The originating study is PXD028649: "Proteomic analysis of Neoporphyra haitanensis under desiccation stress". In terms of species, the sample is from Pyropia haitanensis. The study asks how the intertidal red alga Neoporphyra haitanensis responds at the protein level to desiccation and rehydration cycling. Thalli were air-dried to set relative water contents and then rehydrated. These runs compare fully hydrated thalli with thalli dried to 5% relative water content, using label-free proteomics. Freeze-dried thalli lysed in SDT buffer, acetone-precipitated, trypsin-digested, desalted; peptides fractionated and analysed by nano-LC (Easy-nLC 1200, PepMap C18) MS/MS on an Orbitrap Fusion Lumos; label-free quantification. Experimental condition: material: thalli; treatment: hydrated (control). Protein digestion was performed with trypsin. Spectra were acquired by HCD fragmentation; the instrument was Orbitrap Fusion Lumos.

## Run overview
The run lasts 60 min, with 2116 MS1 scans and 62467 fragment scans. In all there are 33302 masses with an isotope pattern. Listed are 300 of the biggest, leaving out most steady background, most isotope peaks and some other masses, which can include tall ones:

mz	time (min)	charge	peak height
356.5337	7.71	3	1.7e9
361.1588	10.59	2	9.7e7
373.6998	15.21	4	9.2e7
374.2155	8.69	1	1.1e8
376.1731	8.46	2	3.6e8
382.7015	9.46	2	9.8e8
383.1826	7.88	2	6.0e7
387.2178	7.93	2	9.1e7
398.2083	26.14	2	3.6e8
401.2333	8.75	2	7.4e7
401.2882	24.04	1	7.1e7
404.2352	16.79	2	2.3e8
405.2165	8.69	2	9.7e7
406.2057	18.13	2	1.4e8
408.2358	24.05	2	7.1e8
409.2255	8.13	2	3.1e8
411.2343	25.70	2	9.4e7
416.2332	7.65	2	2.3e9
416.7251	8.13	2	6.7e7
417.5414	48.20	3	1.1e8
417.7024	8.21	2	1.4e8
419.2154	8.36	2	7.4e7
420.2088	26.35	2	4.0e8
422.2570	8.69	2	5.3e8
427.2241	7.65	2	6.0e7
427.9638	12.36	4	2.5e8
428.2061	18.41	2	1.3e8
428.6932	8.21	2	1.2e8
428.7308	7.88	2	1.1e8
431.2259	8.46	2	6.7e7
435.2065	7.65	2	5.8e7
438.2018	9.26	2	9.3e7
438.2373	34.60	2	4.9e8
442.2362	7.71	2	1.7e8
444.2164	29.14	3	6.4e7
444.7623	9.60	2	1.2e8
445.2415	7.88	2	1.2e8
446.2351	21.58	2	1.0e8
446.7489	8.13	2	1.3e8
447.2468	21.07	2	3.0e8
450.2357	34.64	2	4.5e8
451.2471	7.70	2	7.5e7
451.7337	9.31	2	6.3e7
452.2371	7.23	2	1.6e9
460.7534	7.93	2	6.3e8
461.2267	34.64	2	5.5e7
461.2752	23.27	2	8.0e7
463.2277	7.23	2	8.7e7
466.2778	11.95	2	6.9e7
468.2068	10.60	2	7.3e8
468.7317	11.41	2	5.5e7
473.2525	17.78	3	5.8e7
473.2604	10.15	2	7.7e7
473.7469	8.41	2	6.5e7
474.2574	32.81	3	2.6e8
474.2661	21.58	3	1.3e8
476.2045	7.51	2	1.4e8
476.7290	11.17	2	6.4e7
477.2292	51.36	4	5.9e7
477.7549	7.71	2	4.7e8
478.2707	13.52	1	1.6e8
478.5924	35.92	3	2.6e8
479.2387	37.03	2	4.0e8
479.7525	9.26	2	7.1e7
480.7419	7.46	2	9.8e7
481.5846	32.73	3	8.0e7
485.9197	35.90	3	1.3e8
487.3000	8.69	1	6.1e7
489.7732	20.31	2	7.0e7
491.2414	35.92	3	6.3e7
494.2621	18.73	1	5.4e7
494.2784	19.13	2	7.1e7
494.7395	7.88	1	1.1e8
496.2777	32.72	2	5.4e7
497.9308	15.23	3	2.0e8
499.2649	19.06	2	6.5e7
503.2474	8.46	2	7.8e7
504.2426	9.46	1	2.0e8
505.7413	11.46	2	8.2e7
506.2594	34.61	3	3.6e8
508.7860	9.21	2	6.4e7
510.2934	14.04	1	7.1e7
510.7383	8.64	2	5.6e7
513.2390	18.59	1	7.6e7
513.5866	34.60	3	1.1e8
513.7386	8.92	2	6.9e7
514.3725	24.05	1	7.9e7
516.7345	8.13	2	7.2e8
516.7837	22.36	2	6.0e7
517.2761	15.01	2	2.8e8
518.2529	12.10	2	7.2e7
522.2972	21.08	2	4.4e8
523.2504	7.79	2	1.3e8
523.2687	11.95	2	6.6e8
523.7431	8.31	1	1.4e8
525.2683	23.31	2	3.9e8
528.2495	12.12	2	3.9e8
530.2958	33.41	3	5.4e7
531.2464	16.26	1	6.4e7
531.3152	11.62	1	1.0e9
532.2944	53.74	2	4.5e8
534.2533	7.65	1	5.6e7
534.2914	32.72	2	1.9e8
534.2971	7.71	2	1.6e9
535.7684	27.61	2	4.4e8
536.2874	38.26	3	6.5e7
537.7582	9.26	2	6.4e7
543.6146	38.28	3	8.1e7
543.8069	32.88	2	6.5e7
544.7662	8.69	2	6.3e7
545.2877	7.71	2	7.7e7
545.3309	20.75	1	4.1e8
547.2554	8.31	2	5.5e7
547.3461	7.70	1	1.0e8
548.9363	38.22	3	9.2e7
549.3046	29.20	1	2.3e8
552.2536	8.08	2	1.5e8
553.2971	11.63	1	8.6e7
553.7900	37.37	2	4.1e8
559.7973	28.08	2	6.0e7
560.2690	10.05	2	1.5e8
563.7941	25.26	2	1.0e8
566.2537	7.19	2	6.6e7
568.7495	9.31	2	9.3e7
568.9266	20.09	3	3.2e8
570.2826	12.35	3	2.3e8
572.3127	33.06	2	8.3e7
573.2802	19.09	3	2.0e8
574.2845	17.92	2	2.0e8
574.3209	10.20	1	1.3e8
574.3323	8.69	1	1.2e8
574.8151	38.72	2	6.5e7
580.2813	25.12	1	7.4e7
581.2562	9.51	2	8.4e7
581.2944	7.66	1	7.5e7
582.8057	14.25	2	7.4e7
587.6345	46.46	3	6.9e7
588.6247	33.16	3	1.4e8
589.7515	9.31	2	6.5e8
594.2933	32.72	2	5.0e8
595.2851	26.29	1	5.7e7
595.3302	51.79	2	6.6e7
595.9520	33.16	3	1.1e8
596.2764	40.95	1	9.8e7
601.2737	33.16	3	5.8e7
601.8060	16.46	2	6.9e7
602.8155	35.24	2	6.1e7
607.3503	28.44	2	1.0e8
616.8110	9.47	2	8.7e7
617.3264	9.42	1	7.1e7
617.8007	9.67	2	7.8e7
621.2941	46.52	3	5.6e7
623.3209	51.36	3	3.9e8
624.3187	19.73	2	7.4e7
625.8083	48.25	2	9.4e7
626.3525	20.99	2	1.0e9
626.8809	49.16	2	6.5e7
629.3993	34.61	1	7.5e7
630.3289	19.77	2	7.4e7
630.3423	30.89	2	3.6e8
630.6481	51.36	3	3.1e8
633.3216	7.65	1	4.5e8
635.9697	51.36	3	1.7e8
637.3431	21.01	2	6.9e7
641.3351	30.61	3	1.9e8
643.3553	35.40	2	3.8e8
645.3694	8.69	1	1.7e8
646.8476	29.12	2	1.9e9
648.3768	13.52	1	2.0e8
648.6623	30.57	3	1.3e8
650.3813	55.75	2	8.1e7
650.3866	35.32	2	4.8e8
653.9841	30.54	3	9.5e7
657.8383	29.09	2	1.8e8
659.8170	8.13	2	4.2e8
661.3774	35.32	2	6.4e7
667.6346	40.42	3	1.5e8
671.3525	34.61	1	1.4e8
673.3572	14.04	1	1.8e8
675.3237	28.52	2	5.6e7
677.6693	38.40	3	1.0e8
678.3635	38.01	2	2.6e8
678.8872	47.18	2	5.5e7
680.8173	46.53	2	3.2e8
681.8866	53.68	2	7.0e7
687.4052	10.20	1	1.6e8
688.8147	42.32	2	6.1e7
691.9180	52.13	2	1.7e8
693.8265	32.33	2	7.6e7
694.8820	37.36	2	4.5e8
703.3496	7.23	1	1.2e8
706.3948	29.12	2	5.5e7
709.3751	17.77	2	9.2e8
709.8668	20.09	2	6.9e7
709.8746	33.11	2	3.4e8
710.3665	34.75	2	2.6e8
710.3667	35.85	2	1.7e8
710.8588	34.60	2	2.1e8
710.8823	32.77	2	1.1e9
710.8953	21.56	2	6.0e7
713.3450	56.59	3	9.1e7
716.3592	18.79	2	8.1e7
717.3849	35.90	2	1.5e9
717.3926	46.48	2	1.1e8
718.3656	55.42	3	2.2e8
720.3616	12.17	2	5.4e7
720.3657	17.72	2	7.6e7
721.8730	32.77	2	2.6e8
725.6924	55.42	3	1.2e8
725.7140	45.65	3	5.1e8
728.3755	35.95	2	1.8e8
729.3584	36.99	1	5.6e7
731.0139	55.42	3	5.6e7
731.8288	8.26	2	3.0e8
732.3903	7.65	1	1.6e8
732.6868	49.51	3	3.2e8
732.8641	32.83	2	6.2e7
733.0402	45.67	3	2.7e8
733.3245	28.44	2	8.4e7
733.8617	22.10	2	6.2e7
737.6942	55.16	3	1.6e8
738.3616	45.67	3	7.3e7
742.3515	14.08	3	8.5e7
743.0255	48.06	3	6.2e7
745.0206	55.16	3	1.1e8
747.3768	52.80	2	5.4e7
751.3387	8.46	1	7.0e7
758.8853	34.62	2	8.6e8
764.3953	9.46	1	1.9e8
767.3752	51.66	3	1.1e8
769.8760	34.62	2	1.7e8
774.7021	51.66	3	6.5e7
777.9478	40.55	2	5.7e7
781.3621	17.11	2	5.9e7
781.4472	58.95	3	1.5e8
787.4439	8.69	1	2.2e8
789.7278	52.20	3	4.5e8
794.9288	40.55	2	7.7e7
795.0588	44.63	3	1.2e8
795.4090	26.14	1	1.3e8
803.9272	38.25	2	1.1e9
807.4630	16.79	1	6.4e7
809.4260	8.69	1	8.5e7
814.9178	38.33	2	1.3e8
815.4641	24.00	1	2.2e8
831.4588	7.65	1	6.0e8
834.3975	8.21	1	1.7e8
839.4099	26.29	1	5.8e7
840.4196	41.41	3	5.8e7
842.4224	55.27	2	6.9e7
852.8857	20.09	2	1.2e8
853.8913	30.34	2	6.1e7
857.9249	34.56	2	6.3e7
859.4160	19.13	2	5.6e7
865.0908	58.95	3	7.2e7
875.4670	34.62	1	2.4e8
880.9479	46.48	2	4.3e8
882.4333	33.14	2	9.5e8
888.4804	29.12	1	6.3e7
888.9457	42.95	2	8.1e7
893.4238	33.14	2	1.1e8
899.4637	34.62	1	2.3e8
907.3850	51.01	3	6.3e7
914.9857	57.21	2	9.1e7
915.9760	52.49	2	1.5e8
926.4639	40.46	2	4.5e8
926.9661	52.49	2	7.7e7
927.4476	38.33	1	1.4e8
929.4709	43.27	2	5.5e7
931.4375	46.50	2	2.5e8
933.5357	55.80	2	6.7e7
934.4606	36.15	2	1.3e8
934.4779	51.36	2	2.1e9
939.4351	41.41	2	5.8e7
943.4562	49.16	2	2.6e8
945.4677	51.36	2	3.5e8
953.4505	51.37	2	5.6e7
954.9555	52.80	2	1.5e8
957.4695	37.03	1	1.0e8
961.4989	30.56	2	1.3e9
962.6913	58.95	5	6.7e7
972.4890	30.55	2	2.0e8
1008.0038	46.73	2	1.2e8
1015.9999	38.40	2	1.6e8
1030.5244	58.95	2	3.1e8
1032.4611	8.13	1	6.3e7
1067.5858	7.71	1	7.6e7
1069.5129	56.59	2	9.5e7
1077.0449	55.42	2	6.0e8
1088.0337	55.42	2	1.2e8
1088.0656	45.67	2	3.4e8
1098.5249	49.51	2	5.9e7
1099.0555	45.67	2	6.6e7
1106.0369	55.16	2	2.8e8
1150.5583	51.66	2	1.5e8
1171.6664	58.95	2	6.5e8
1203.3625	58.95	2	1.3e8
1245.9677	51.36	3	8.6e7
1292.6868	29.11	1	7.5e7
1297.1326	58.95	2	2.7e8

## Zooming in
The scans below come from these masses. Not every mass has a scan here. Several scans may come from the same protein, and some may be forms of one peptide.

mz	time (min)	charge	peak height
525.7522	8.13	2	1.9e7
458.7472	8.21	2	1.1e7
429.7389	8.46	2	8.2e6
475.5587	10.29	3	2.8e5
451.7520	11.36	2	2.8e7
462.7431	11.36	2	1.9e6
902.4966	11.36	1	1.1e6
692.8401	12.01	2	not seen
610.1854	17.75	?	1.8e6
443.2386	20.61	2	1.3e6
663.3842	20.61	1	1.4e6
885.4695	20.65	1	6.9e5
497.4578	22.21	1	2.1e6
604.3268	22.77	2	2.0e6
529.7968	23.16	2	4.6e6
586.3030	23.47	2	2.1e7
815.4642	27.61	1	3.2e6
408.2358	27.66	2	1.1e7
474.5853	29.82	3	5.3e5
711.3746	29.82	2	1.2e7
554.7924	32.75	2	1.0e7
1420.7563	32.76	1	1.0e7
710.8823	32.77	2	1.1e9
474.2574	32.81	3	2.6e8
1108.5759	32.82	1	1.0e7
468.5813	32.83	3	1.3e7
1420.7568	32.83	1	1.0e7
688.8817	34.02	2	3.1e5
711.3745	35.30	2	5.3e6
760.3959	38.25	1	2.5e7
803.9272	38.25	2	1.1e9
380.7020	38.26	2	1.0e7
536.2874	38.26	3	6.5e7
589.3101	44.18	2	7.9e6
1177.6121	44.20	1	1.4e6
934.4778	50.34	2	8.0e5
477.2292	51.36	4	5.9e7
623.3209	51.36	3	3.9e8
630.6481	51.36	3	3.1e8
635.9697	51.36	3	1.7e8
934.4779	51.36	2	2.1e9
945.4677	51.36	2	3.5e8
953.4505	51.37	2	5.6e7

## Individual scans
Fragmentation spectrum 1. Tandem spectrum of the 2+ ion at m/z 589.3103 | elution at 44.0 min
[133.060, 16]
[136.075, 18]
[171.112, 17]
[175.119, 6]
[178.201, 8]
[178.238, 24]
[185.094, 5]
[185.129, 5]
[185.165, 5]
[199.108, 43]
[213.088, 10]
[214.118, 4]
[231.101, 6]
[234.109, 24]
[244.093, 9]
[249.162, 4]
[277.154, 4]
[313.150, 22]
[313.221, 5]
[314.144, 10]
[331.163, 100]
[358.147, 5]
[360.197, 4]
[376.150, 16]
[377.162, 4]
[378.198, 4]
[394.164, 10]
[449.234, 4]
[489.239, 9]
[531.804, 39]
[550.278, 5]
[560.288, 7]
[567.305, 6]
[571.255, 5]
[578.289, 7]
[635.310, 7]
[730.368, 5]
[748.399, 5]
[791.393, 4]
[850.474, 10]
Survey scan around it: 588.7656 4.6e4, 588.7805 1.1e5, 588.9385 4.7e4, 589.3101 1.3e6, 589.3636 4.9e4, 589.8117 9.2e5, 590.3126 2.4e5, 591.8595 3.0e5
Peptide candidates:
- ETYIALGVPTN, 99%
From: R-phycoerythrin beta chain (cpeB, Q0ZHI8, Pyropia haitanensis)
Peak annotations:
y1	133.060
immonium Y	136.075
LG internal	171.112
IA internal	185.129
PT internal	199.108
b2-H2O	213.088
b2	231.101
y2	234.109
y3-H2O	313.150
y3	331.163
b3-H2O	376.150
b3	394.164
b4-H2O	489.239
b5	578.289
b7-H2O	730.368
b7	748.399

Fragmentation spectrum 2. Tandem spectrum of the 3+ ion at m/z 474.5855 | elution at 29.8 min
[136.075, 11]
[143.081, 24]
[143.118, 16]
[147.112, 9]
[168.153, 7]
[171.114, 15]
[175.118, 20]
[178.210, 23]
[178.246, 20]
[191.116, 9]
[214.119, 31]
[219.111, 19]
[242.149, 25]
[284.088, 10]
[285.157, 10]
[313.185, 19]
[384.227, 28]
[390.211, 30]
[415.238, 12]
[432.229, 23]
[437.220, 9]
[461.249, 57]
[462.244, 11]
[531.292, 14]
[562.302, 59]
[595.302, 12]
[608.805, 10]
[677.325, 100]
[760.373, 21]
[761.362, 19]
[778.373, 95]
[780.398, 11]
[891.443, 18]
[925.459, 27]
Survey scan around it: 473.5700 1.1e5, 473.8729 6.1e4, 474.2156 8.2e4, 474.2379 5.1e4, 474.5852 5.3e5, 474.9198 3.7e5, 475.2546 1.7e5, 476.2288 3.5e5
Peptide candidates:
- AAAVAFITN(deam)TASQR, 99%
From: R-phycoerythrin beta chain (cpeB, Q0ZHI8, Pyropia haitanensis)
Peak annotations:
b2	143.081
AV-CO internal	143.118
AV internal	171.114
y1	175.118
AF-CO internal	191.116
b3	214.119
AF internal	219.111
AAV internal	242.149
b4	313.185
b5	384.227
y3	390.211
y8-H2O++	437.220
y4	461.249
b6	531.292
y5	562.302
y6	677.325
y7-H2O	760.373
y7	778.373
y8	891.443

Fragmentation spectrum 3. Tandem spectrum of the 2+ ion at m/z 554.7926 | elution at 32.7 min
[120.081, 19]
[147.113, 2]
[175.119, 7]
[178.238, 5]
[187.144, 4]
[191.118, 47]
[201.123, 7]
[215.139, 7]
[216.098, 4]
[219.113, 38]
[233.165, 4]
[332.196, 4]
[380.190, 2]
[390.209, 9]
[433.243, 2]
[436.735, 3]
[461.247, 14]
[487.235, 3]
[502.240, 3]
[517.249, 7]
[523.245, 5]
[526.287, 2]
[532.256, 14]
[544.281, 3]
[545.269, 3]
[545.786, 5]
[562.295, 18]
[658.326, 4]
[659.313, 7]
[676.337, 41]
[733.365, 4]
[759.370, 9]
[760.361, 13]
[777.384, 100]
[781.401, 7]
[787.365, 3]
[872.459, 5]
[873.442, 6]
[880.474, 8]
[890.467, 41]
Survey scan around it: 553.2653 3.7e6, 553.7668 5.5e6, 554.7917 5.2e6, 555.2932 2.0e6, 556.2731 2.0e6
Against scan 2, the neutral mass is about 313.16 Da lighter. Recurring here: scan 2's y1, y3, y4 and y5.
Peptide candidates:
- AFITNTASQR, 99%
From: R-phycoerythrin beta chain (cpeB, Q0ZHI8, Pyropia haitanensis)
Peak annotations:
immonium F	120.081
y1	175.119
IT-CO internal	187.144
a2	191.118
IT internal	215.139
TN internal	216.098
b2	219.113
b3	332.196
y7-H2O++	380.190
y3	390.209
b4	433.243
y8-H2O++	436.735
y4	461.247
y5-H2O	544.281
y5-NH3	545.269
parent-H2O++	545.786
y5	562.295
y6-H2O	658.326
y6-NH3	659.313
y6	676.337
y7-H2O	759.370
y7-NH3	760.361
y7	777.384
y8-H2O	872.459
y8-NH3	873.442
y8	890.467

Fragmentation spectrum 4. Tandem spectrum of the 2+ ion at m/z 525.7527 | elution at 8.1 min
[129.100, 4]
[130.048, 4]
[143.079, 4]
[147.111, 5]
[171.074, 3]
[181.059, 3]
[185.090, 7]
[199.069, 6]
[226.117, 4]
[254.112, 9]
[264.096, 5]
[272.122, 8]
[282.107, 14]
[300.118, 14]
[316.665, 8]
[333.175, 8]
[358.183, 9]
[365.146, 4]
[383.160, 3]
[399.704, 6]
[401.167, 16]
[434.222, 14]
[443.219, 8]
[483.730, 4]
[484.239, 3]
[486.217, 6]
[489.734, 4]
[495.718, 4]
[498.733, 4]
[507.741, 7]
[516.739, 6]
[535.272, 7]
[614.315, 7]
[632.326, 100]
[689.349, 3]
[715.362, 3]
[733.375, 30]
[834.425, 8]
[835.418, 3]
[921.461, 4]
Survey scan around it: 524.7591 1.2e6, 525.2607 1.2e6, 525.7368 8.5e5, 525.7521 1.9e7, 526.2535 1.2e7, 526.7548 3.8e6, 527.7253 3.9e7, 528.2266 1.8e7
Peptide candidates:
- (ac)-SSTTPTTGEK, 99%
From: Uncharacterized protein (I4F81_012451, A0ACC3CI88, Pyropia yezoensis)
Peak annotations:
b1	130.048
y1	147.111
b2-H2O	199.069
b3-H2O	300.118
y6++	316.665
y3	333.175
y7-H2O++	358.183
b4-H2O	401.167
y4	434.222
PTTGE internal	486.217
parent-H2O++	516.739
y5	535.272
y6-H2O	614.315
y6	632.326
y7-H2O	715.362
y7	733.375
y8	834.425
y9	921.461

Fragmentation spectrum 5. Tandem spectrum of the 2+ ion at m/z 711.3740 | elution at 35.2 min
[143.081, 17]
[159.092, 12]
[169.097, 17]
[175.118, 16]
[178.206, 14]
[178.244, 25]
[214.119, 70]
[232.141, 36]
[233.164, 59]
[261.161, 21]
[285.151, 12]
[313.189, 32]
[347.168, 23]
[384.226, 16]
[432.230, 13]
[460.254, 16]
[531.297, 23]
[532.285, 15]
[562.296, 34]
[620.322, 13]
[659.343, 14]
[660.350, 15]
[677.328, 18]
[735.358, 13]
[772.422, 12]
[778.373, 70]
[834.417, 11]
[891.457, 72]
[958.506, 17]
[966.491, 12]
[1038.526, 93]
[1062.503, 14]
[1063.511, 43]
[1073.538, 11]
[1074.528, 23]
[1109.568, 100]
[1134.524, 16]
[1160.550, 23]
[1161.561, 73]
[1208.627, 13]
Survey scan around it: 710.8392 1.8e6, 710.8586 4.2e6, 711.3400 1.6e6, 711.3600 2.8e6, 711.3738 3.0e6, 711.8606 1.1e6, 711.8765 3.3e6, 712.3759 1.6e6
Same neutral mass as scan 2, in a different charge state, but 5 min later. The peaks in common include that scan's b4, b5, b6, y1, y5, y6, y7 and y8.
Peptide candidates:
- AAAVAFITN(deam)TASQR, 98%
From: R-phycoerythrin beta chain (cpeB, Q0ZHI8, Pyropia haitanensis)
Peak annotations:
b2	143.081
y1	175.118
b3	214.119
FI-CO internal	233.164
FI internal	261.161
b4	313.189
b5	384.226
b6	531.297
y5	562.296
y6	677.328
y7	778.373
y8	891.457
y9	1038.526
y10	1109.568
y11	1208.627

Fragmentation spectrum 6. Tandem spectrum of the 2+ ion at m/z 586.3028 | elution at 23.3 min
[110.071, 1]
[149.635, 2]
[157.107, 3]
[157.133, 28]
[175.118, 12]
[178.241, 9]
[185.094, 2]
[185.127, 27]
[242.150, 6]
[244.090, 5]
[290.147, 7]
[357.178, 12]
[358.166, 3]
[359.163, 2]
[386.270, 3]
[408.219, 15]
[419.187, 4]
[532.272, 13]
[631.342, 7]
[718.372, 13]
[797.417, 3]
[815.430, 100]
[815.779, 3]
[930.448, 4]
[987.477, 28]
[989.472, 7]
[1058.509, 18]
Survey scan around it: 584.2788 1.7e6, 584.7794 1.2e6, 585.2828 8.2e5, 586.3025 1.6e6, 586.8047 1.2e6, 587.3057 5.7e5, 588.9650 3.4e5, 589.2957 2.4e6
Peptide candidates:
- LAGDPSVLEDR, 99%
From: R-phycoerythrin beta chain (cpeB, Q0ZHI8, Pyropia haitanensis)
Peak annotations:
y1-H2O	157.107
a2	157.133
y1	175.118
PS internal	185.094
b2	185.127
b3	242.150
y2	290.147
b4	357.178
y7++	408.219
y3	419.187
y4	532.272
y5	631.342
y6	718.372
y7-H2O	797.417
y7	815.430
y8	930.448
y9	987.477
y10	1058.509

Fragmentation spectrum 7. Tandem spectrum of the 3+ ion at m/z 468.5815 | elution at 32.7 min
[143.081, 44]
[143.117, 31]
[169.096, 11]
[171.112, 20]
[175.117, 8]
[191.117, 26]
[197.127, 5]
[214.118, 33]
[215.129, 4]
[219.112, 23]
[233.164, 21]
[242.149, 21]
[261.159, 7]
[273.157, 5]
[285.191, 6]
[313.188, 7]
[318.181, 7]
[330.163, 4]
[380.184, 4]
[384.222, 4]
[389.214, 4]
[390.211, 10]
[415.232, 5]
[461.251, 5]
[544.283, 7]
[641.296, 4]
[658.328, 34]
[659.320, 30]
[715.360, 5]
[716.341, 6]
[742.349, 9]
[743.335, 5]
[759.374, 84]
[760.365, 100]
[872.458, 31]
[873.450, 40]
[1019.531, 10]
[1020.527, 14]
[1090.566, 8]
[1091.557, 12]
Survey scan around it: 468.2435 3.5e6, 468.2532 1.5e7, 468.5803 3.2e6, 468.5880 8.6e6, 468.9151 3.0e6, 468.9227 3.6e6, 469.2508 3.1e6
Relative to scan 5, this peptide measures about 18.01 Da lighter. Shared peaks include that scan's b2, b3, b4, b5 and y1. Shifted by that mass: scan 5's y6 to 659.320, y7 to 760.365, y8 to 873.450, y9 to 1020.527, y10 to 1091.557.
Peptide candidates:
- AAAVAFITN(-nh3)TASQR, 75%
From: R-phycoerythrin beta chain (cpeB, Q0ZHI8, Pyropia haitanensis), if the peptide is right
Peak annotations:
b2	143.081
y1	175.117
b3	214.118
AF internal	219.112
FI internal	261.159
b4	313.188
VAF internal	318.181
y6++	330.163
b5	384.222
y3	390.211
y4	461.251
y5-H2O	544.283
y6-H2O	641.296
y13-NH3++	658.328
y6	659.320
y7-H2O	742.349
y7-NH3	743.335
y7	760.365
y8	873.450
y9	1020.527
y10	1091.557

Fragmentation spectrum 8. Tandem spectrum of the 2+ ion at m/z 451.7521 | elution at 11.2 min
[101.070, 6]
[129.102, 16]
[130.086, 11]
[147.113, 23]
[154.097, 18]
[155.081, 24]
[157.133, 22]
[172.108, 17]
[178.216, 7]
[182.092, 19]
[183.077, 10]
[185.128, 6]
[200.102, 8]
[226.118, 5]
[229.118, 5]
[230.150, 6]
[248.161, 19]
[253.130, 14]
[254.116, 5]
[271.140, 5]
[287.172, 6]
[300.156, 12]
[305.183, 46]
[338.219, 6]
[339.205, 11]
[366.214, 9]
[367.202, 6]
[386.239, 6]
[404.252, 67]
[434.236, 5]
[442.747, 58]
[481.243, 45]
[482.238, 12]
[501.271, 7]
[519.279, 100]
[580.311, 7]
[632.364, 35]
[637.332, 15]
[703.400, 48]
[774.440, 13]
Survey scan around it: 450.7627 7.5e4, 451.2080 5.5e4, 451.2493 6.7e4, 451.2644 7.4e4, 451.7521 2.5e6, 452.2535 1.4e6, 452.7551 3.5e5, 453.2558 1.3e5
Peptide candidates:
- QAAIDVGTK, 99%
From: Uncharacterized protein (I4F81_012451, A0ACC3CI88, Pyropia yezoensis)
Peak annotations:
a1	101.070
y1-H2O	129.102
y1-NH3	130.086
y1	147.113
AI-CO internal	157.133
a2	172.108
b2-H2O	182.092
b2-NH3	183.077
AI internal	185.128
b2	200.102
ID internal	229.118
y2-H2O	230.150
y2	248.161
b3-H2O	253.130
b3-NH3	254.116
b3	271.140
y3-H2O	287.172
AID internal	300.156
y3	305.183
b4-H2O	366.214
b4-NH3	367.202
y4-H2O	386.239
y4	404.252
parent-H2O++	442.747
b5-H2O	481.243
y5-H2O	501.271
y5	519.279
b6-H2O	580.311
y6	632.364
b7-H2O	637.332
y7	703.400
y8	774.440

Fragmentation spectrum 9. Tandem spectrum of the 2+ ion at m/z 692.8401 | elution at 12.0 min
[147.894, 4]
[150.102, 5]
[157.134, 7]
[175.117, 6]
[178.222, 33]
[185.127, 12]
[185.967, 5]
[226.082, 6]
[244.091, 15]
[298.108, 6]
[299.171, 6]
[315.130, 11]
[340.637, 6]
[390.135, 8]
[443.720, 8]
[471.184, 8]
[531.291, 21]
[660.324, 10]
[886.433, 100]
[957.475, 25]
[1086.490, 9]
Peptide candidates:
- ALNEAPEEPSTAR, 99%
From: Uncharacterized protein (I4F81_005153, A0ACC3BXG4, Pyropia yezoensis)
Peak annotations:
a2	157.134
y1	175.117
b2	185.127
NE-H2O internal	226.082
NE internal	244.091
b3	299.171
NEA internal	315.130
y8++	443.720
y5	531.291
y6	660.324
y8	886.433
y9	957.475
y10	1086.490

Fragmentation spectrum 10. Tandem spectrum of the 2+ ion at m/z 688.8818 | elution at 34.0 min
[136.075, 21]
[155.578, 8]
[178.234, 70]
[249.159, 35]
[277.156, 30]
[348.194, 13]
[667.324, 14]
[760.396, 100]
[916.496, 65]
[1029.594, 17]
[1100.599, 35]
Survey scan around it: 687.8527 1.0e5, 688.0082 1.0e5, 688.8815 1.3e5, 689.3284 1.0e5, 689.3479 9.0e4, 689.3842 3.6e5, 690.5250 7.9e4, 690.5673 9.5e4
Peptide candidates:
- YIALGVPTNSSVR, 90%
From: R-phycoerythrin beta chain (cpeB, Q0ZHI8, Pyropia haitanensis)
Peak annotations:
immonium Y	136.075
a2	249.159
b2	277.156
b3	348.194
y7	760.396
y9	916.496
y11	1100.599

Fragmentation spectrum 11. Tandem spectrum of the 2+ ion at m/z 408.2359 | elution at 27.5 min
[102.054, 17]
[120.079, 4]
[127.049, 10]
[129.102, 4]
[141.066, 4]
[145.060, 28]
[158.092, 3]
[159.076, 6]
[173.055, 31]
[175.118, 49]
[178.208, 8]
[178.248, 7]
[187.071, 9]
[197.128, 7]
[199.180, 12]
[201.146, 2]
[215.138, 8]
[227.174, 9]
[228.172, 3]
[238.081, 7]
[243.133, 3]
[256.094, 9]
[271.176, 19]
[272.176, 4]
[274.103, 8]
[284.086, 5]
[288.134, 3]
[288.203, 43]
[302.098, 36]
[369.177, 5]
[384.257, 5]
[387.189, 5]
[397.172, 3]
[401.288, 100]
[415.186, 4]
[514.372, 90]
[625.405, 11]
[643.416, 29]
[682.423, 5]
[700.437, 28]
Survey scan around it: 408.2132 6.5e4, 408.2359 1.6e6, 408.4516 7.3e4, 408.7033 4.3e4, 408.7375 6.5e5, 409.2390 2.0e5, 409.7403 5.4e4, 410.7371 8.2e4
Peptide candidates:
- DGEIILR, 99%
From: R-phycoerythrin beta chain (cpeB, Q0ZHI8, Pyropia haitanensis)
Peak annotations:
immonium E	102.054
a2	145.060
y1-NH3	158.092
GE-CO internal	159.076
b2	173.055
y1	175.118
GE internal	187.071
II-CO internal	199.180
EI-CO internal	215.138
II internal	227.174
EI internal	243.133
y2-NH3	271.176
a3	274.103
b3-H2O	284.086
y2	288.203
b3	302.098
y3-NH3	384.257
a4	387.189
b4-H2O	397.172
y3	401.288
b4	415.186
y4	514.372
y5-H2O	625.405
y5	643.416
y6-H2O	682.423
y6	700.437

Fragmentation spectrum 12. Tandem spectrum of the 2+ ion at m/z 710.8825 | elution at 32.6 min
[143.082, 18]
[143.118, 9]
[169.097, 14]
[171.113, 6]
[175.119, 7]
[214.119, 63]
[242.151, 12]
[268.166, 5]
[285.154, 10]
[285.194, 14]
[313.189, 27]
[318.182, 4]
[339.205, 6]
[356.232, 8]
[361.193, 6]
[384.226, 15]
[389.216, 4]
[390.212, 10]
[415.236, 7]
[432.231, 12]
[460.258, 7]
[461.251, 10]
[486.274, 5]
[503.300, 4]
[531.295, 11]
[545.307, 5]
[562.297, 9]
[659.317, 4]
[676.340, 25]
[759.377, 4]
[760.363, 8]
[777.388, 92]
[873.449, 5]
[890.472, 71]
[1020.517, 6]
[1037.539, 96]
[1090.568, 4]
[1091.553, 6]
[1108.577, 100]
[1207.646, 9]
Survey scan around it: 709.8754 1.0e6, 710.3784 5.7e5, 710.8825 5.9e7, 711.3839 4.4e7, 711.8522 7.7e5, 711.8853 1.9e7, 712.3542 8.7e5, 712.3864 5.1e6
Against scan 5, the neutral mass is about 0.98 Da lighter. Recurring here: that scan's b2, b3, b4, b5, b6, y1 and y5. Shifted by that mass: that scan's y6 to 676.340, y7 to 777.388, y8 to 890.472, y9 to 1037.539, y10 to 1108.577.
Peptide candidates:
- AAAVAFITNTASQR, 99%
From: R-phycoerythrin beta chain (cpeB, Q0ZHI8, Pyropia haitanensis)
Peak annotations:
b2	143.082
AV-CO internal	143.118
AV internal	171.113
y1	175.119
b3	214.119
AAV internal	242.151
a4	285.194
b4	313.189
VAF internal	318.182
a5	356.232
b5	384.226
y3	390.212
y4	461.251
a6	503.300
b6	531.295
y5	562.297
y6-NH3	659.317
y6	676.340
y7-H2O	759.377
y7-NH3	760.363
y7	777.388
y8-NH3	873.449
y8	890.472
y9-NH3	1020.517
y9	1037.539
y10-H2O	1090.568
y10-NH3	1091.553
y10	1108.577
y11	1207.646

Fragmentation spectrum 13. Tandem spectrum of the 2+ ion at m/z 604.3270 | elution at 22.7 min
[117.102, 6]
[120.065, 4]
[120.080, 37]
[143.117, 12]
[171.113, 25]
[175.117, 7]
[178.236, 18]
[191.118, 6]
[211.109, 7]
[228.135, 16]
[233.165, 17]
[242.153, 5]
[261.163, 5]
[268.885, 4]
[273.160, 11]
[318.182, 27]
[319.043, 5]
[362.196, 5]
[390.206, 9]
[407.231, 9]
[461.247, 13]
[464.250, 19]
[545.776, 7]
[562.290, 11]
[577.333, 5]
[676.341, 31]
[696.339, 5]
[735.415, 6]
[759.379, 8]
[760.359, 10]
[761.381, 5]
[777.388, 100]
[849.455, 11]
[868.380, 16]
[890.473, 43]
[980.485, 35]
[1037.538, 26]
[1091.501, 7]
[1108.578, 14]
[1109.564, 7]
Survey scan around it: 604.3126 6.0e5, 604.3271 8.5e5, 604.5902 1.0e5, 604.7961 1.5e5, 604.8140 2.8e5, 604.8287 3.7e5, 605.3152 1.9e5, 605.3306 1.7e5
Relative to scan 3, this peptide measures about 99.07 Da heavier. The peaks in common include scan 3's y1, y3, y4, y5, y6, y7 and y8. Moved by the same mass: that scan's b2 to 318.182 (b3 here).
Peptide candidates:
- VAFITNTASQR, 99%
From: R-phycoerythrin beta chain (cpeB, Q0ZHI8, Pyropia haitanensis)
Peak annotations:
immonium F	120.080
a2	143.117
b2	171.113
y1	175.117
FI-CO internal	233.165
FI internal	261.163
b3	318.182
y3	390.206
y4	461.247
y10-H2O++	545.776
y5	562.290
y6	676.341
y7-H2O	759.379
y7-NH3	760.359
y7	777.388
y8	890.473
y9	1037.538
y10	1108.578

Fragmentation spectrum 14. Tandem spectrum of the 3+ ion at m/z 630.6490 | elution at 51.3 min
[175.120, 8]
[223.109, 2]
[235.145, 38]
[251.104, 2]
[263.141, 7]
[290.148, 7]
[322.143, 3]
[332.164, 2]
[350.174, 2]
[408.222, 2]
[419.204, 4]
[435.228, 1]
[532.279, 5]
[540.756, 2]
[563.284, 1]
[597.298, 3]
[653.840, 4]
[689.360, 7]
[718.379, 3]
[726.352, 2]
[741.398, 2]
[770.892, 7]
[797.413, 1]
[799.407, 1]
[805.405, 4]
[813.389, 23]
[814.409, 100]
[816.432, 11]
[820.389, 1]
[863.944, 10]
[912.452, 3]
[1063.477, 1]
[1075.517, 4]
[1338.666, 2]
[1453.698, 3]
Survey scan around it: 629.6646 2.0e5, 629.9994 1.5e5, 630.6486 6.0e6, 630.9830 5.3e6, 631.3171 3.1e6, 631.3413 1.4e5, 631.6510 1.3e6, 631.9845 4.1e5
Against scan 6, the neutral mass is about 718.33 Da heavier. Shared peaks include scan 6's y1, y2, y4, y6 and y7++. Shifted by that mass: scan 6's b4 to 1075.517 (b10 here).
Peptide candidates:
- YVSYALLAGDPSVLEDR and a sodium ion in place of a proton (+21.982 Da), position not fixed by the fragments, 90%
From: R-phycoerythrin beta chain (cpeB, Q0ZHI8, Pyropia haitanensis)
Peak annotations:
y1	175.120
SY-CO internal	223.109
a2	235.145
SY internal	251.104
b2	263.141
y2	290.148
SYA internal	322.143
b3-H2O	332.164
b3	350.174
y7++	408.222
SYAL internal	435.228
y4	532.279
y10++	540.756
y11++	597.298
y12++	653.840
y13++	689.360
y6	718.379
y14++	770.892
y15-H2O++	805.405
y15++	814.409
y16++	863.944
y10-NH3	1063.477
b10	1075.517

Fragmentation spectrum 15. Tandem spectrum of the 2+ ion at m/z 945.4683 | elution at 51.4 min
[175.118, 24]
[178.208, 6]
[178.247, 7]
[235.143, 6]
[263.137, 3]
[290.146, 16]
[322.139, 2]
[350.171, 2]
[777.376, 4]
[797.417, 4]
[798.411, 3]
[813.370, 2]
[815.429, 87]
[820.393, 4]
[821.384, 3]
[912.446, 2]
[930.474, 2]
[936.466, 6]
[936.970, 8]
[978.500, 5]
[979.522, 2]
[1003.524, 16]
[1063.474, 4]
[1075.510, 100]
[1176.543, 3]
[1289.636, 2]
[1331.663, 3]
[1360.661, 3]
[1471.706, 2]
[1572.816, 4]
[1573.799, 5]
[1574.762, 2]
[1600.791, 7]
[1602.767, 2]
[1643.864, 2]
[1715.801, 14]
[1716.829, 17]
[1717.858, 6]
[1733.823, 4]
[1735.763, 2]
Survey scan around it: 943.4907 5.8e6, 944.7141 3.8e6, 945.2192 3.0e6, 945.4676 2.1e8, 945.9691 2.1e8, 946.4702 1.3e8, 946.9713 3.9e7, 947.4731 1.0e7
Peptide candidates:
- YVSYALLAGDPSVLEDR, carrying a sodium ion in place of a proton (+21.982 Da) at an undetermined site, 40%
From: R-phycoerythrin beta chain (cpeB, Q0ZHI8, Pyropia haitanensis), if the peptide is right
Peak annotations:
y1	175.118
a2	235.143
b2	263.137
y2	290.146
SYA internal	322.139
b3	350.171
y7-H2O	797.417
y7-NH3	798.411
y7	815.429
parent-H2O++	936.466
parent-NH3++	936.970
y10-NH3	1063.474
b10	1075.510
y11-NH3	1176.543
y12-NH3	1289.636
y13-NH3	1360.661
b15	1600.791
b16	1715.801

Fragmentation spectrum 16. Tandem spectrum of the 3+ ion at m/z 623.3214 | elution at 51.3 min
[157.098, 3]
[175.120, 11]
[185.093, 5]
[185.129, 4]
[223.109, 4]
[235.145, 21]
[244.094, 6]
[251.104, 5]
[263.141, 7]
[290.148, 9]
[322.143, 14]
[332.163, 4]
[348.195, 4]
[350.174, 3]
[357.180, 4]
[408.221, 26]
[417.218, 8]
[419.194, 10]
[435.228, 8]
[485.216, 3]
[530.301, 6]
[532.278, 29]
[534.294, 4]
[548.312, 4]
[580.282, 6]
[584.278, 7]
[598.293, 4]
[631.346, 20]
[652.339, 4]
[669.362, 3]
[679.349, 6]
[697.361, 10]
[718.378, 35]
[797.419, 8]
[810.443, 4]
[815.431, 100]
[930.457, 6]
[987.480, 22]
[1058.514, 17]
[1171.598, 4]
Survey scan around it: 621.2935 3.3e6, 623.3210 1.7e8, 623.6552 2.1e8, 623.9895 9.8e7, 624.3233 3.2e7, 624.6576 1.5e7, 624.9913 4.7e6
Compared with scan 14, this peptide measures about 21.98 Da lighter. The peaks in common include scan 14's b2, b3, y1, y2, y4, y6 and y7++.
Peptide candidates:
- YVSYALLAGDPSVLEDR, 99%
From: R-phycoerythrin beta chain (cpeB, Q0ZHI8, Pyropia haitanensis)
Peak annotations:
PS-CO internal	157.098
y1	175.120
PS internal	185.093
AL internal	185.129
SY-CO internal	223.109
a2	235.145
AGD internal	244.094
SY internal	251.104
b2	263.141
y2	290.148
SYA internal	322.143
b3-H2O	332.163
YAL internal	348.195
b3	350.174
LAGD internal	357.180
y7++	408.221
y3	419.194
SYAL internal	435.228
y4	532.278
b5	584.278
y5	631.346
y13-H2O++	669.362
b6-H2O	679.349
b6	697.361
y6	718.378
y7-H2O	797.419
b7	810.443
y7	815.431
y8	930.457
y9	987.480
y10	1058.514
y11	1171.598

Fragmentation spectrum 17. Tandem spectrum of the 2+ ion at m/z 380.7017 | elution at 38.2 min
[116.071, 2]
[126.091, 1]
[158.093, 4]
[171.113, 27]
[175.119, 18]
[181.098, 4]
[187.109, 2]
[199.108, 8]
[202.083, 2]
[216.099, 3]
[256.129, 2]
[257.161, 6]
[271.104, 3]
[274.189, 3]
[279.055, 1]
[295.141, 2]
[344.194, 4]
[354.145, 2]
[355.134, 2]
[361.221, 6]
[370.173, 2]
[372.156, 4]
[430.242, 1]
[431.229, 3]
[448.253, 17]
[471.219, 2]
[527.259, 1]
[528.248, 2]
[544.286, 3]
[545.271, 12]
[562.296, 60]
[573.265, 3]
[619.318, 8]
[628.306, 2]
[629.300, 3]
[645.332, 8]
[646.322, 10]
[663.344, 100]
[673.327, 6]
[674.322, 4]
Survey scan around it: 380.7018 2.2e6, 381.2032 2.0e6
Peptide candidates:
- PTNSSVR, 99%
From: R-phycoerythrin beta chain (cpeB, Q0ZHI8, Pyropia haitanensis)
Peak annotations:
y1-NH3	158.093
a2	171.113
y1	175.119
b2-H2O	181.098
SV internal	187.109
b2	199.108
NS internal	202.083
TN internal	216.099
y2-NH3	257.161
y2	274.189
b3-H2O	295.141
y3-NH3	344.194
y3	361.221
y4-H2O	430.242
y4-NH3	431.229
y4	448.253
y5-H2O	544.286
y5-NH3	545.271
y5	562.296
y6-H2O	645.332
y6-NH3	646.322
y6	663.344

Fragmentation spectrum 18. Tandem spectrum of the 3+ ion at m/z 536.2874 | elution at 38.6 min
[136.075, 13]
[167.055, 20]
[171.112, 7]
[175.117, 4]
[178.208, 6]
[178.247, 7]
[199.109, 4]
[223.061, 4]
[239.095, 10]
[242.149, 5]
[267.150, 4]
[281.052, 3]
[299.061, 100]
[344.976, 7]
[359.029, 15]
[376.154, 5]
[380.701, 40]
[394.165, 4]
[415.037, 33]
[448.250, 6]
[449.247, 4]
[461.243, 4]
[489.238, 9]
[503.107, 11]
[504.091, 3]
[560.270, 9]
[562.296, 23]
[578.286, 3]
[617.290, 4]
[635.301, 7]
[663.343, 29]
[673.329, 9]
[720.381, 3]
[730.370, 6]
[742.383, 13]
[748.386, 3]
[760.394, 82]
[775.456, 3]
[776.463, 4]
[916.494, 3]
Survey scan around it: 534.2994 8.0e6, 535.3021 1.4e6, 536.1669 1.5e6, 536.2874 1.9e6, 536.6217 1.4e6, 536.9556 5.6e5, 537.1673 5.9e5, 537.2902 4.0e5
Relative to scan 10, this peptide measures about 230.09 Da heavier. The peaks in common include scan 10's y7 and y9. Shifted by that mass: that scan's b3 to 578.286 (b5 here).
Peptide candidates:
- ETYIALGVPTNSSVR, 99%
From: R-phycoerythrin beta chain (cpeB, Q0ZHI8, Pyropia haitanensis)
Peak annotations:
immonium Y	136.075
LG internal	171.112
y1	175.117
PT internal	199.109
ALG internal	242.149
b3-H2O	376.154
y7++	380.701
b3	394.165
y4	448.250
b4-H2O	489.238
b5-H2O	560.270
y5	562.296
b5	578.286
y6	663.343
b7-H2O	730.370
y7-H2O	742.383
b7	748.386
y7	760.394
y9	916.494

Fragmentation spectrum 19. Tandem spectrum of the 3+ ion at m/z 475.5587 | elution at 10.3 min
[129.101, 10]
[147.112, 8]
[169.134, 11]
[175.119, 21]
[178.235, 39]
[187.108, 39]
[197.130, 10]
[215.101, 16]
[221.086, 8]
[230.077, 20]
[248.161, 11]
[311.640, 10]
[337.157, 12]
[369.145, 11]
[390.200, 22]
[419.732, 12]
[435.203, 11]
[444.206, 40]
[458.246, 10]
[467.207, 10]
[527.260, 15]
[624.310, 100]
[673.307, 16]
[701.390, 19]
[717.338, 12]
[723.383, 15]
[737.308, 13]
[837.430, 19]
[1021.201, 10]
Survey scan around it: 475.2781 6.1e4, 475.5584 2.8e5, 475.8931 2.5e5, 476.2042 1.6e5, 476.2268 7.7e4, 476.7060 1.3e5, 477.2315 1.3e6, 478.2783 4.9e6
Peptide candidates:
- GAVDGGMNVPHNEK, 90%
From: Uncharacterized protein (I4F81_000651, A0ACC3BJQ7, Pyropia yezoensis)
Peak annotations:
y1	147.112
DGG internal	230.077
y3	390.200
y4	527.260
y5	624.310
y6	723.383
y7	837.430

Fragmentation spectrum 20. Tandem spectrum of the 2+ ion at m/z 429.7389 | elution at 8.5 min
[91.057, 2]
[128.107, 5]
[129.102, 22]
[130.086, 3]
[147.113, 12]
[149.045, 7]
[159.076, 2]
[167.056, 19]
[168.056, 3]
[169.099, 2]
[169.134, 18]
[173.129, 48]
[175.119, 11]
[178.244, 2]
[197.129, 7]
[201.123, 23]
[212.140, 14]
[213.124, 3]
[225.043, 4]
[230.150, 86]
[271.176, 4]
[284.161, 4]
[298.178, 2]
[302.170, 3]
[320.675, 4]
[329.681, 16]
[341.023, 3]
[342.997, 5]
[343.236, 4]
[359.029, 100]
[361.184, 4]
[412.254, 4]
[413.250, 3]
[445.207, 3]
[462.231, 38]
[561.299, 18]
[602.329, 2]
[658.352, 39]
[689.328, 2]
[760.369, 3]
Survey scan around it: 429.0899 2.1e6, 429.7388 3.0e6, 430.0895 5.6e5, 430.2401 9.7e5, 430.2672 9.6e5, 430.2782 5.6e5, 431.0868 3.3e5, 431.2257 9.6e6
Peptide candidates:
- VTPVTGER, 98%
From: Uncharacterized protein (I4F81_010131, A0ACC3CCB2, Pyropia yezoensis)
Peak annotations:
a2	173.129
y1	175.119
b2	201.123
b3	298.178
y6-H2O++	320.675
y6++	329.681
y3	361.184
y4-NH3	445.207
y4	462.231
y5	561.299
y6	658.352

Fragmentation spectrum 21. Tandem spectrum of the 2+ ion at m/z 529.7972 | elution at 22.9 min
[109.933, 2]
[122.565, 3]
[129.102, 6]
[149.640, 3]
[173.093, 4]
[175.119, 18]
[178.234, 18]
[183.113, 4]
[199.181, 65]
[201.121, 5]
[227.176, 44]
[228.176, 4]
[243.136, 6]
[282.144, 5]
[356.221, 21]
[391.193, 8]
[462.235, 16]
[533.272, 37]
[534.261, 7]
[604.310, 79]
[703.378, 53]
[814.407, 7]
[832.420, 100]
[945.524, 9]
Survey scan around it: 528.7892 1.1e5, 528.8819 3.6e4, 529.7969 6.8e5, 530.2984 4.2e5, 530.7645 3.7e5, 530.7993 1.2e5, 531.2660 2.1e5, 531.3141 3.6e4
Peptide candidates:
- LLEVAAATDR, 99%
From: Uncharacterized protein (I4F81_010131, A0ACC3CCB2, Pyropia yezoensis)
Peak annotations:
AT internal	173.093
y1	175.119
a2	199.181
b2	227.176
LE internal	243.136
b3	356.221
y3	391.193
y4	462.235
y5	533.272
y6	604.310
y7	703.378
y8-H2O	814.407
y8	832.420
y9	945.524

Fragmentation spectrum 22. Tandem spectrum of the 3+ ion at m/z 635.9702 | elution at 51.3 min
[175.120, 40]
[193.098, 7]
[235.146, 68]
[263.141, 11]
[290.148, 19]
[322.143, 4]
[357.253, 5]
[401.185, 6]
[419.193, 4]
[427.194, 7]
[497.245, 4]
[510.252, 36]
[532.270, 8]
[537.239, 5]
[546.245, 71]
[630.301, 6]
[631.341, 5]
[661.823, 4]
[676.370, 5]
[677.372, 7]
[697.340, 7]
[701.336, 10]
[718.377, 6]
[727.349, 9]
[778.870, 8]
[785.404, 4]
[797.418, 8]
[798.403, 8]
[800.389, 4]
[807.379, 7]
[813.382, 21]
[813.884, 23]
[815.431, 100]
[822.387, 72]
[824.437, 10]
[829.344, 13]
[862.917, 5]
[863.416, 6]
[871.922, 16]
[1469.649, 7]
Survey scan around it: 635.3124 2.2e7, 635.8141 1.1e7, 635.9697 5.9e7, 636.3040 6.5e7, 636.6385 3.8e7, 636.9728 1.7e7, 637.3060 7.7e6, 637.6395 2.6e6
Relative to scan 16, this peptide measures about 37.95 Da heavier. Shared peaks include scan 16's b2, y1, y2, y3, y4, y5, y6 and y7.
Peptide candidates:
- YVSYALLAGDPSVLEDR + a calcium ion in place of two protons (+37.947 Da) (site open), 90%
From: R-phycoerythrin beta chain (cpeB, Q0ZHI8, Pyropia haitanensis)
Peak annotations:
y1	175.120
a2	235.146
b2	263.141
y2	290.148
SYA internal	322.143
y3-H2O	401.185
y3	419.193
y4	532.270
parent-NH3+++	630.301
y5	631.341
y12++	661.823
y13++	697.340
y6	718.377
y14++	778.870
y7-H2O	797.418
y7-NH3	798.403
y15-H2O++	813.382
y15-NH3++	813.884
y7	815.431
y15++	822.387
y16-H2O++	862.917
y16-NH3++	863.416
y16++	871.922

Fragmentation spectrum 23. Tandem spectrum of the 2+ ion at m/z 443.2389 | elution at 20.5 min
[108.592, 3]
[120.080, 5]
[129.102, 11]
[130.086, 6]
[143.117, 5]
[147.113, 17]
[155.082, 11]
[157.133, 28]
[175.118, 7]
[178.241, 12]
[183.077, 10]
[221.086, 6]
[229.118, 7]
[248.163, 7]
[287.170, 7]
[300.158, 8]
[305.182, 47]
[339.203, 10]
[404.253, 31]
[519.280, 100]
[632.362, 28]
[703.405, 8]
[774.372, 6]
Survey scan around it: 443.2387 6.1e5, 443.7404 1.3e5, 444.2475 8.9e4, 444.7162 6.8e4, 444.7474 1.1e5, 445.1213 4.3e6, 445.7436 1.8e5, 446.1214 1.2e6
Compared with scan 8, the neutral mass is about 17.03 Da lighter. Recurring here: scan 8's y1, y2, y3, y4, y5, y6 and y7. Moved by the same mass: scan 8's b2 to 183.077.
Peptide candidates:
- (pyro)-QAAIDVGTK, 99%
From: Uncharacterized protein (I4F81_012451, A0ACC3CI88, Pyropia yezoensis)
Peak annotations:
y1-H2O	129.102
y1-NH3	130.086
y1	147.113
a2	155.082
b2	183.077
ID internal	229.118
y2	248.163
y3-H2O	287.170
AID internal	300.158
y3	305.182
y4	404.253
y5	519.280
y6	632.362
y7	703.405

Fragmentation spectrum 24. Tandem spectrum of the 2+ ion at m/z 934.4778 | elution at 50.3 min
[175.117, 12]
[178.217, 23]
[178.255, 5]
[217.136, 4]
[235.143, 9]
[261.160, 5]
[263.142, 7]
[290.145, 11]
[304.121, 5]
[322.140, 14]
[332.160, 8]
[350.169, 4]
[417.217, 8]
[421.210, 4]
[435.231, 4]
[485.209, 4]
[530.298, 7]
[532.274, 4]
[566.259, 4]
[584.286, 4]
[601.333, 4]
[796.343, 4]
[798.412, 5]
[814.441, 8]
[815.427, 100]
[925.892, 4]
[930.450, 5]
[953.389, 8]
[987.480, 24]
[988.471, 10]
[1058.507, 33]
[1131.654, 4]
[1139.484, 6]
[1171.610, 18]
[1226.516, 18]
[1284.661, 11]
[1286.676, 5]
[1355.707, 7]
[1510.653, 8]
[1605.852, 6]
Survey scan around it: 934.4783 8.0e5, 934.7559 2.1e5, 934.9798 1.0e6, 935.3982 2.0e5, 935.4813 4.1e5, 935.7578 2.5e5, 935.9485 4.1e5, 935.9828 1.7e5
Same neutral mass as scan 16, at another charge. Shared peaks include that scan's y1, y2, y4, y7, y8, y9, y10 and y11.
Peptide candidates:
- YVSYALLAGDPSVLEDR, 99%
From: R-phycoerythrin beta chain (cpeB, Q0ZHI8, Pyropia haitanensis)
Peak annotations:
y1	175.117
a2	235.143
b2	263.142
y2	290.145
SYA internal	322.140
b3-H2O	332.160
b3	350.169
VSYA internal	421.210
y4	532.274
b5-H2O	566.259
y7-NH3	798.412
y7	815.427
y8	930.450
y9	987.480
y10	1058.507
y11	1171.610
y12	1284.661
y13	1355.707

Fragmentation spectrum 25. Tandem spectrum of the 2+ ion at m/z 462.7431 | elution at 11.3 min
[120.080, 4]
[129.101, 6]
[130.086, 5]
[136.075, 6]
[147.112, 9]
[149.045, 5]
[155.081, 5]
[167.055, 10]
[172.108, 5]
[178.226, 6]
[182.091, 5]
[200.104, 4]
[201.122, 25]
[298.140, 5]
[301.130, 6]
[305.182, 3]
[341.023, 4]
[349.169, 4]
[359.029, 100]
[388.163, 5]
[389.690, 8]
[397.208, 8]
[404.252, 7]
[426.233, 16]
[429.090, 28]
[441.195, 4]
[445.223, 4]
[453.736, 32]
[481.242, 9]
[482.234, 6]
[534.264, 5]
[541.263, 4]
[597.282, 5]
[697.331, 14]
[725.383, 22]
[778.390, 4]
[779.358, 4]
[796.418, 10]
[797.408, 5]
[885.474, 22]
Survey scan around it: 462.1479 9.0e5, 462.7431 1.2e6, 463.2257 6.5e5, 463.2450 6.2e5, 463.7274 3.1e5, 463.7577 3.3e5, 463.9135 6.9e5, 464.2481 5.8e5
Relative to scan 8, the neutral mass is about 21.98 Da heavier. Recurring here: that scan's b2, y1, y3 and y4. Moved by the same mass: that scan's y5 to 541.263, y7 to 725.383, y8 to 796.418.
Peptide candidates:
- QAAIDVGTK and a sodium ion in place of a proton (+21.982 Da), position not fixed by the fragments, 90%
From: Uncharacterized protein (I4F81_012451, A0ACC3CI88, Pyropia yezoensis)
Peak annotations:
y1-H2O	129.101
y1-NH3	130.086
y1	147.112
a2	172.108
b2-H2O	182.091
b2	200.104
y3	305.182
y4	404.252
parent-H2O++	453.736
y5	541.263
y7	725.383
y8	796.418

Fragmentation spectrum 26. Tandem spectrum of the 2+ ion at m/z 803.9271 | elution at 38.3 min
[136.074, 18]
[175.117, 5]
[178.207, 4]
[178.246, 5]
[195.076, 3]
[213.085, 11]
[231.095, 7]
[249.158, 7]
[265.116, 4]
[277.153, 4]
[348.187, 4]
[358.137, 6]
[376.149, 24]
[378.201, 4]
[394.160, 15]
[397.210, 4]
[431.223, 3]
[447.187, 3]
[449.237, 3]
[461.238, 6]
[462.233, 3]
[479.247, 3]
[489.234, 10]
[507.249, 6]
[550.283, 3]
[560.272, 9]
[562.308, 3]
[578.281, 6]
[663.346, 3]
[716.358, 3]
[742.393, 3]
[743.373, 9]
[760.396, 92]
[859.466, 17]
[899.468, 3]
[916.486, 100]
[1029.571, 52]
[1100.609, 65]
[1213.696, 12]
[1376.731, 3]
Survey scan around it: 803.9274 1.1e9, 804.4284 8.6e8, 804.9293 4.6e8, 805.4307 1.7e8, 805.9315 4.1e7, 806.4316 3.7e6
The same neutral mass as scan 18, at another charge and at about the same time. Recurring here: that scan's b3, b5, y1, y6, y7 and y9.
Peptide candidates:
- ETYIALGVPTNSSVR, 99%
From: R-phycoerythrin beta chain (cpeB, Q0ZHI8, Pyropia haitanensis)
Peak annotations:
immonium Y	136.074
y1	175.117
b2-H2O	213.085
b2	231.095
YI-CO internal	249.158
TY internal	265.116
YI internal	277.153
b3-H2O	376.149
TYI internal	378.201
b3	394.160
y4-NH3	431.223
TYIA internal	449.237
a4	479.247
b4-H2O	489.234
b4	507.249
b5-H2O	560.272
b5	578.281
y6	663.346
y7-H2O	742.393
y7-NH3	743.373
y7	760.396
y8	859.466
y9-NH3	899.468
y9	916.486
y10	1029.571
y11	1100.609
y12	1213.696
y13	1376.731

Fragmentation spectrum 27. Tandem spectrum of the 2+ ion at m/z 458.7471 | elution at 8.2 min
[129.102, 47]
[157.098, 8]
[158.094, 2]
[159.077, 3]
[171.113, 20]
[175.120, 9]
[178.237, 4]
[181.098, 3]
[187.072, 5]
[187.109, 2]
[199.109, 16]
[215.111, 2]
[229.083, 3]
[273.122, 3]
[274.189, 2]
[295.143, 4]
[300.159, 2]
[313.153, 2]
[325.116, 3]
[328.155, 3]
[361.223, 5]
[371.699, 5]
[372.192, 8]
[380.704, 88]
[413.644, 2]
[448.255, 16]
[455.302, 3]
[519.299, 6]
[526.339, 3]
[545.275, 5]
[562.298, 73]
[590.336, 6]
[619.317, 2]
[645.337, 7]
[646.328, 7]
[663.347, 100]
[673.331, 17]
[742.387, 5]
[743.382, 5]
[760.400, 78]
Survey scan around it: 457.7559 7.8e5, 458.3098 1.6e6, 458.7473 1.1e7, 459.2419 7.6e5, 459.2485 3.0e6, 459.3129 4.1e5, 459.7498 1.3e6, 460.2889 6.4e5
Compared with scan 17, the neutral mass is about 156.09 Da heavier. The peaks in common include that scan's y1, y2, y3, y4, y5 and y6.
Peptide candidates:
- GVPTNSSVR, 99%
From: R-phycoerythrin beta chain (cpeB, Q0ZHI8, Pyropia haitanensis)
Peak annotations:
a2	129.102
b2	157.098
y1-NH3	158.094
PT-CO internal	171.113
y1	175.120
PT-H2O internal	181.098
SV internal	187.109
PT internal	199.109
y2	274.189
PTN-H2O internal	295.143
PTN internal	313.153
y3	361.223
y7-H2O++	371.699
y7-NH3++	372.192
y7++	380.704
y4	448.255
y5-NH3	545.275
y5	562.298
y6-H2O	645.337
y6	663.347
y7	760.400

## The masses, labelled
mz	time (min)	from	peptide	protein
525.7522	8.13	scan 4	(ac)-SSTTPTTGEK	Uncharacterized protein (A0ACC3CI88)
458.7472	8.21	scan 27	GVPTNSSVR	cpeB
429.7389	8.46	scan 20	VTPVTGER	Uncharacterized protein (A0ACC3CCB2)
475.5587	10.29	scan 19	GAVDGGMNVPHNEK	Uncharacterized protein (A0ACC3BJQ7)
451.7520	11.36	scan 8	QAAIDVGTK	Uncharacterized protein (A0ACC3CI88)
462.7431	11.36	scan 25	QAAIDVGTK and a sodium ion in place of a proton (+21.982 Da), position not fixed by the fragments	Uncharacterized protein (A0ACC3CI88)
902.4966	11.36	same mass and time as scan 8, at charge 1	QAAIDVGTK	Uncharacterized protein (A0ACC3CI88)
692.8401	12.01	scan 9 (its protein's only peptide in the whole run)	ALNEAPEEPSTAR	Uncharacterized protein (A0ACC3BXG4) (rests on one peptide)
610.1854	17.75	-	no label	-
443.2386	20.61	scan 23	(pyro)-QAAIDVGTK	Uncharacterized protein (A0ACC3CI88)
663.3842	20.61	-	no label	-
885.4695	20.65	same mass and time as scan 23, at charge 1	(pyro)-QAAIDVGTK	Uncharacterized protein (A0ACC3CI88)
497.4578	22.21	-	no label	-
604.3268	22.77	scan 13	VAFITNTASQR	cpeB
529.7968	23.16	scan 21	LLEVAAATDR	Uncharacterized protein (A0ACC3CCB2)
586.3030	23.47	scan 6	LAGDPSVLEDR	cpeB
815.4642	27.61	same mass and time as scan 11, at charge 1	DGEIILR	cpeB
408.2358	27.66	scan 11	DGEIILR	cpeB
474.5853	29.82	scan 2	AAAVAFITN(deam)TASQR	cpeB
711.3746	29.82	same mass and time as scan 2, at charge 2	AAAVAFITN(deam)TASQR	cpeB
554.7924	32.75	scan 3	AFITNTASQR	cpeB
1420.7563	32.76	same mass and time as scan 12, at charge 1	AAAVAFITNTASQR	cpeB
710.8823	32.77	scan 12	AAAVAFITNTASQR	cpeB
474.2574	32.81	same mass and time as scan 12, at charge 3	AAAVAFITNTASQR	cpeB
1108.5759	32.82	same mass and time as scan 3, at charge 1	AFITNTASQR	cpeB
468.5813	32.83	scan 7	AAAVAFITN(-nh3)TASQR (uncertain)	cpeB, if the peptide is right
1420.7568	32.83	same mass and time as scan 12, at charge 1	AAAVAFITNTASQR	cpeB
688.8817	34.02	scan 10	YIALGVPTNSSVR	cpeB
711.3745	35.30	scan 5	AAAVAFITN(deam)TASQR	cpeB
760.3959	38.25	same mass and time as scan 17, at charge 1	PTNSSVR	cpeB
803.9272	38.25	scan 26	ETYIALGVPTNSSVR	cpeB
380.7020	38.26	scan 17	PTNSSVR	cpeB
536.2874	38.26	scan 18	ETYIALGVPTNSSVR	cpeB
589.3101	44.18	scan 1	ETYIALGVPTN	cpeB
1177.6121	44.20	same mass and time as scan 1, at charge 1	ETYIALGVPTN	cpeB
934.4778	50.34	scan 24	YVSYALLAGDPSVLEDR	cpeB
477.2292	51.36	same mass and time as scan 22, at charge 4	YVSYALLAGDPSVLEDR + a calcium ion in place of two protons (+37.947 Da) (site open)	cpeB
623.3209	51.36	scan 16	YVSYALLAGDPSVLEDR	cpeB
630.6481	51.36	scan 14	YVSYALLAGDPSVLEDR and a sodium ion in place of a proton (+21.982 Da), position not fixed by the fragments	cpeB
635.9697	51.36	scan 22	YVSYALLAGDPSVLEDR and a calcium ion in place of two protons (+37.947 Da), position not fixed by the fragments	cpeB
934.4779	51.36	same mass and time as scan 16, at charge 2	YVSYALLAGDPSVLEDR	cpeB
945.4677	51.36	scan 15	YVSYALLAGDPSVLEDR + a sodium ion in place of a proton (+21.982 Da) (site open) (only a guess)	cpeB, if the peptide is right
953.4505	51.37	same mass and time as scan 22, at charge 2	YVSYALLAGDPSVLEDR with a calcium ion in place of two protons (+37.947 Da) (unlocalised)	cpeB

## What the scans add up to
- Scans 1, 2, 3, 5, 6, 10, 11, 12, 13, 14, 16, 17, 18, 22, 24, 26 and 27: 11 peptides of R-phycoerythrin beta chain (cpeB, Q0ZHI8, Pyropia haitanensis). These scans cover residues 85-108, 115-129 and 136-149 of its 177 residues. Scans 7 and 15 may belong here too.
- Scans 4, 8, 23 and 25: 2 peptides of Uncharacterized protein (I4F81_012451, A0ACC3CI88, Pyropia yezoensis). These scans cover residues 2-11 and 21-29 of its 153 residues.
- Scans 20 and 21: 2 peptides of Uncharacterized protein (I4F81_010131, A0ACC3CCB2, Pyropia yezoensis). These scans cover residues 85-94 and 194-201 of its 273 residues.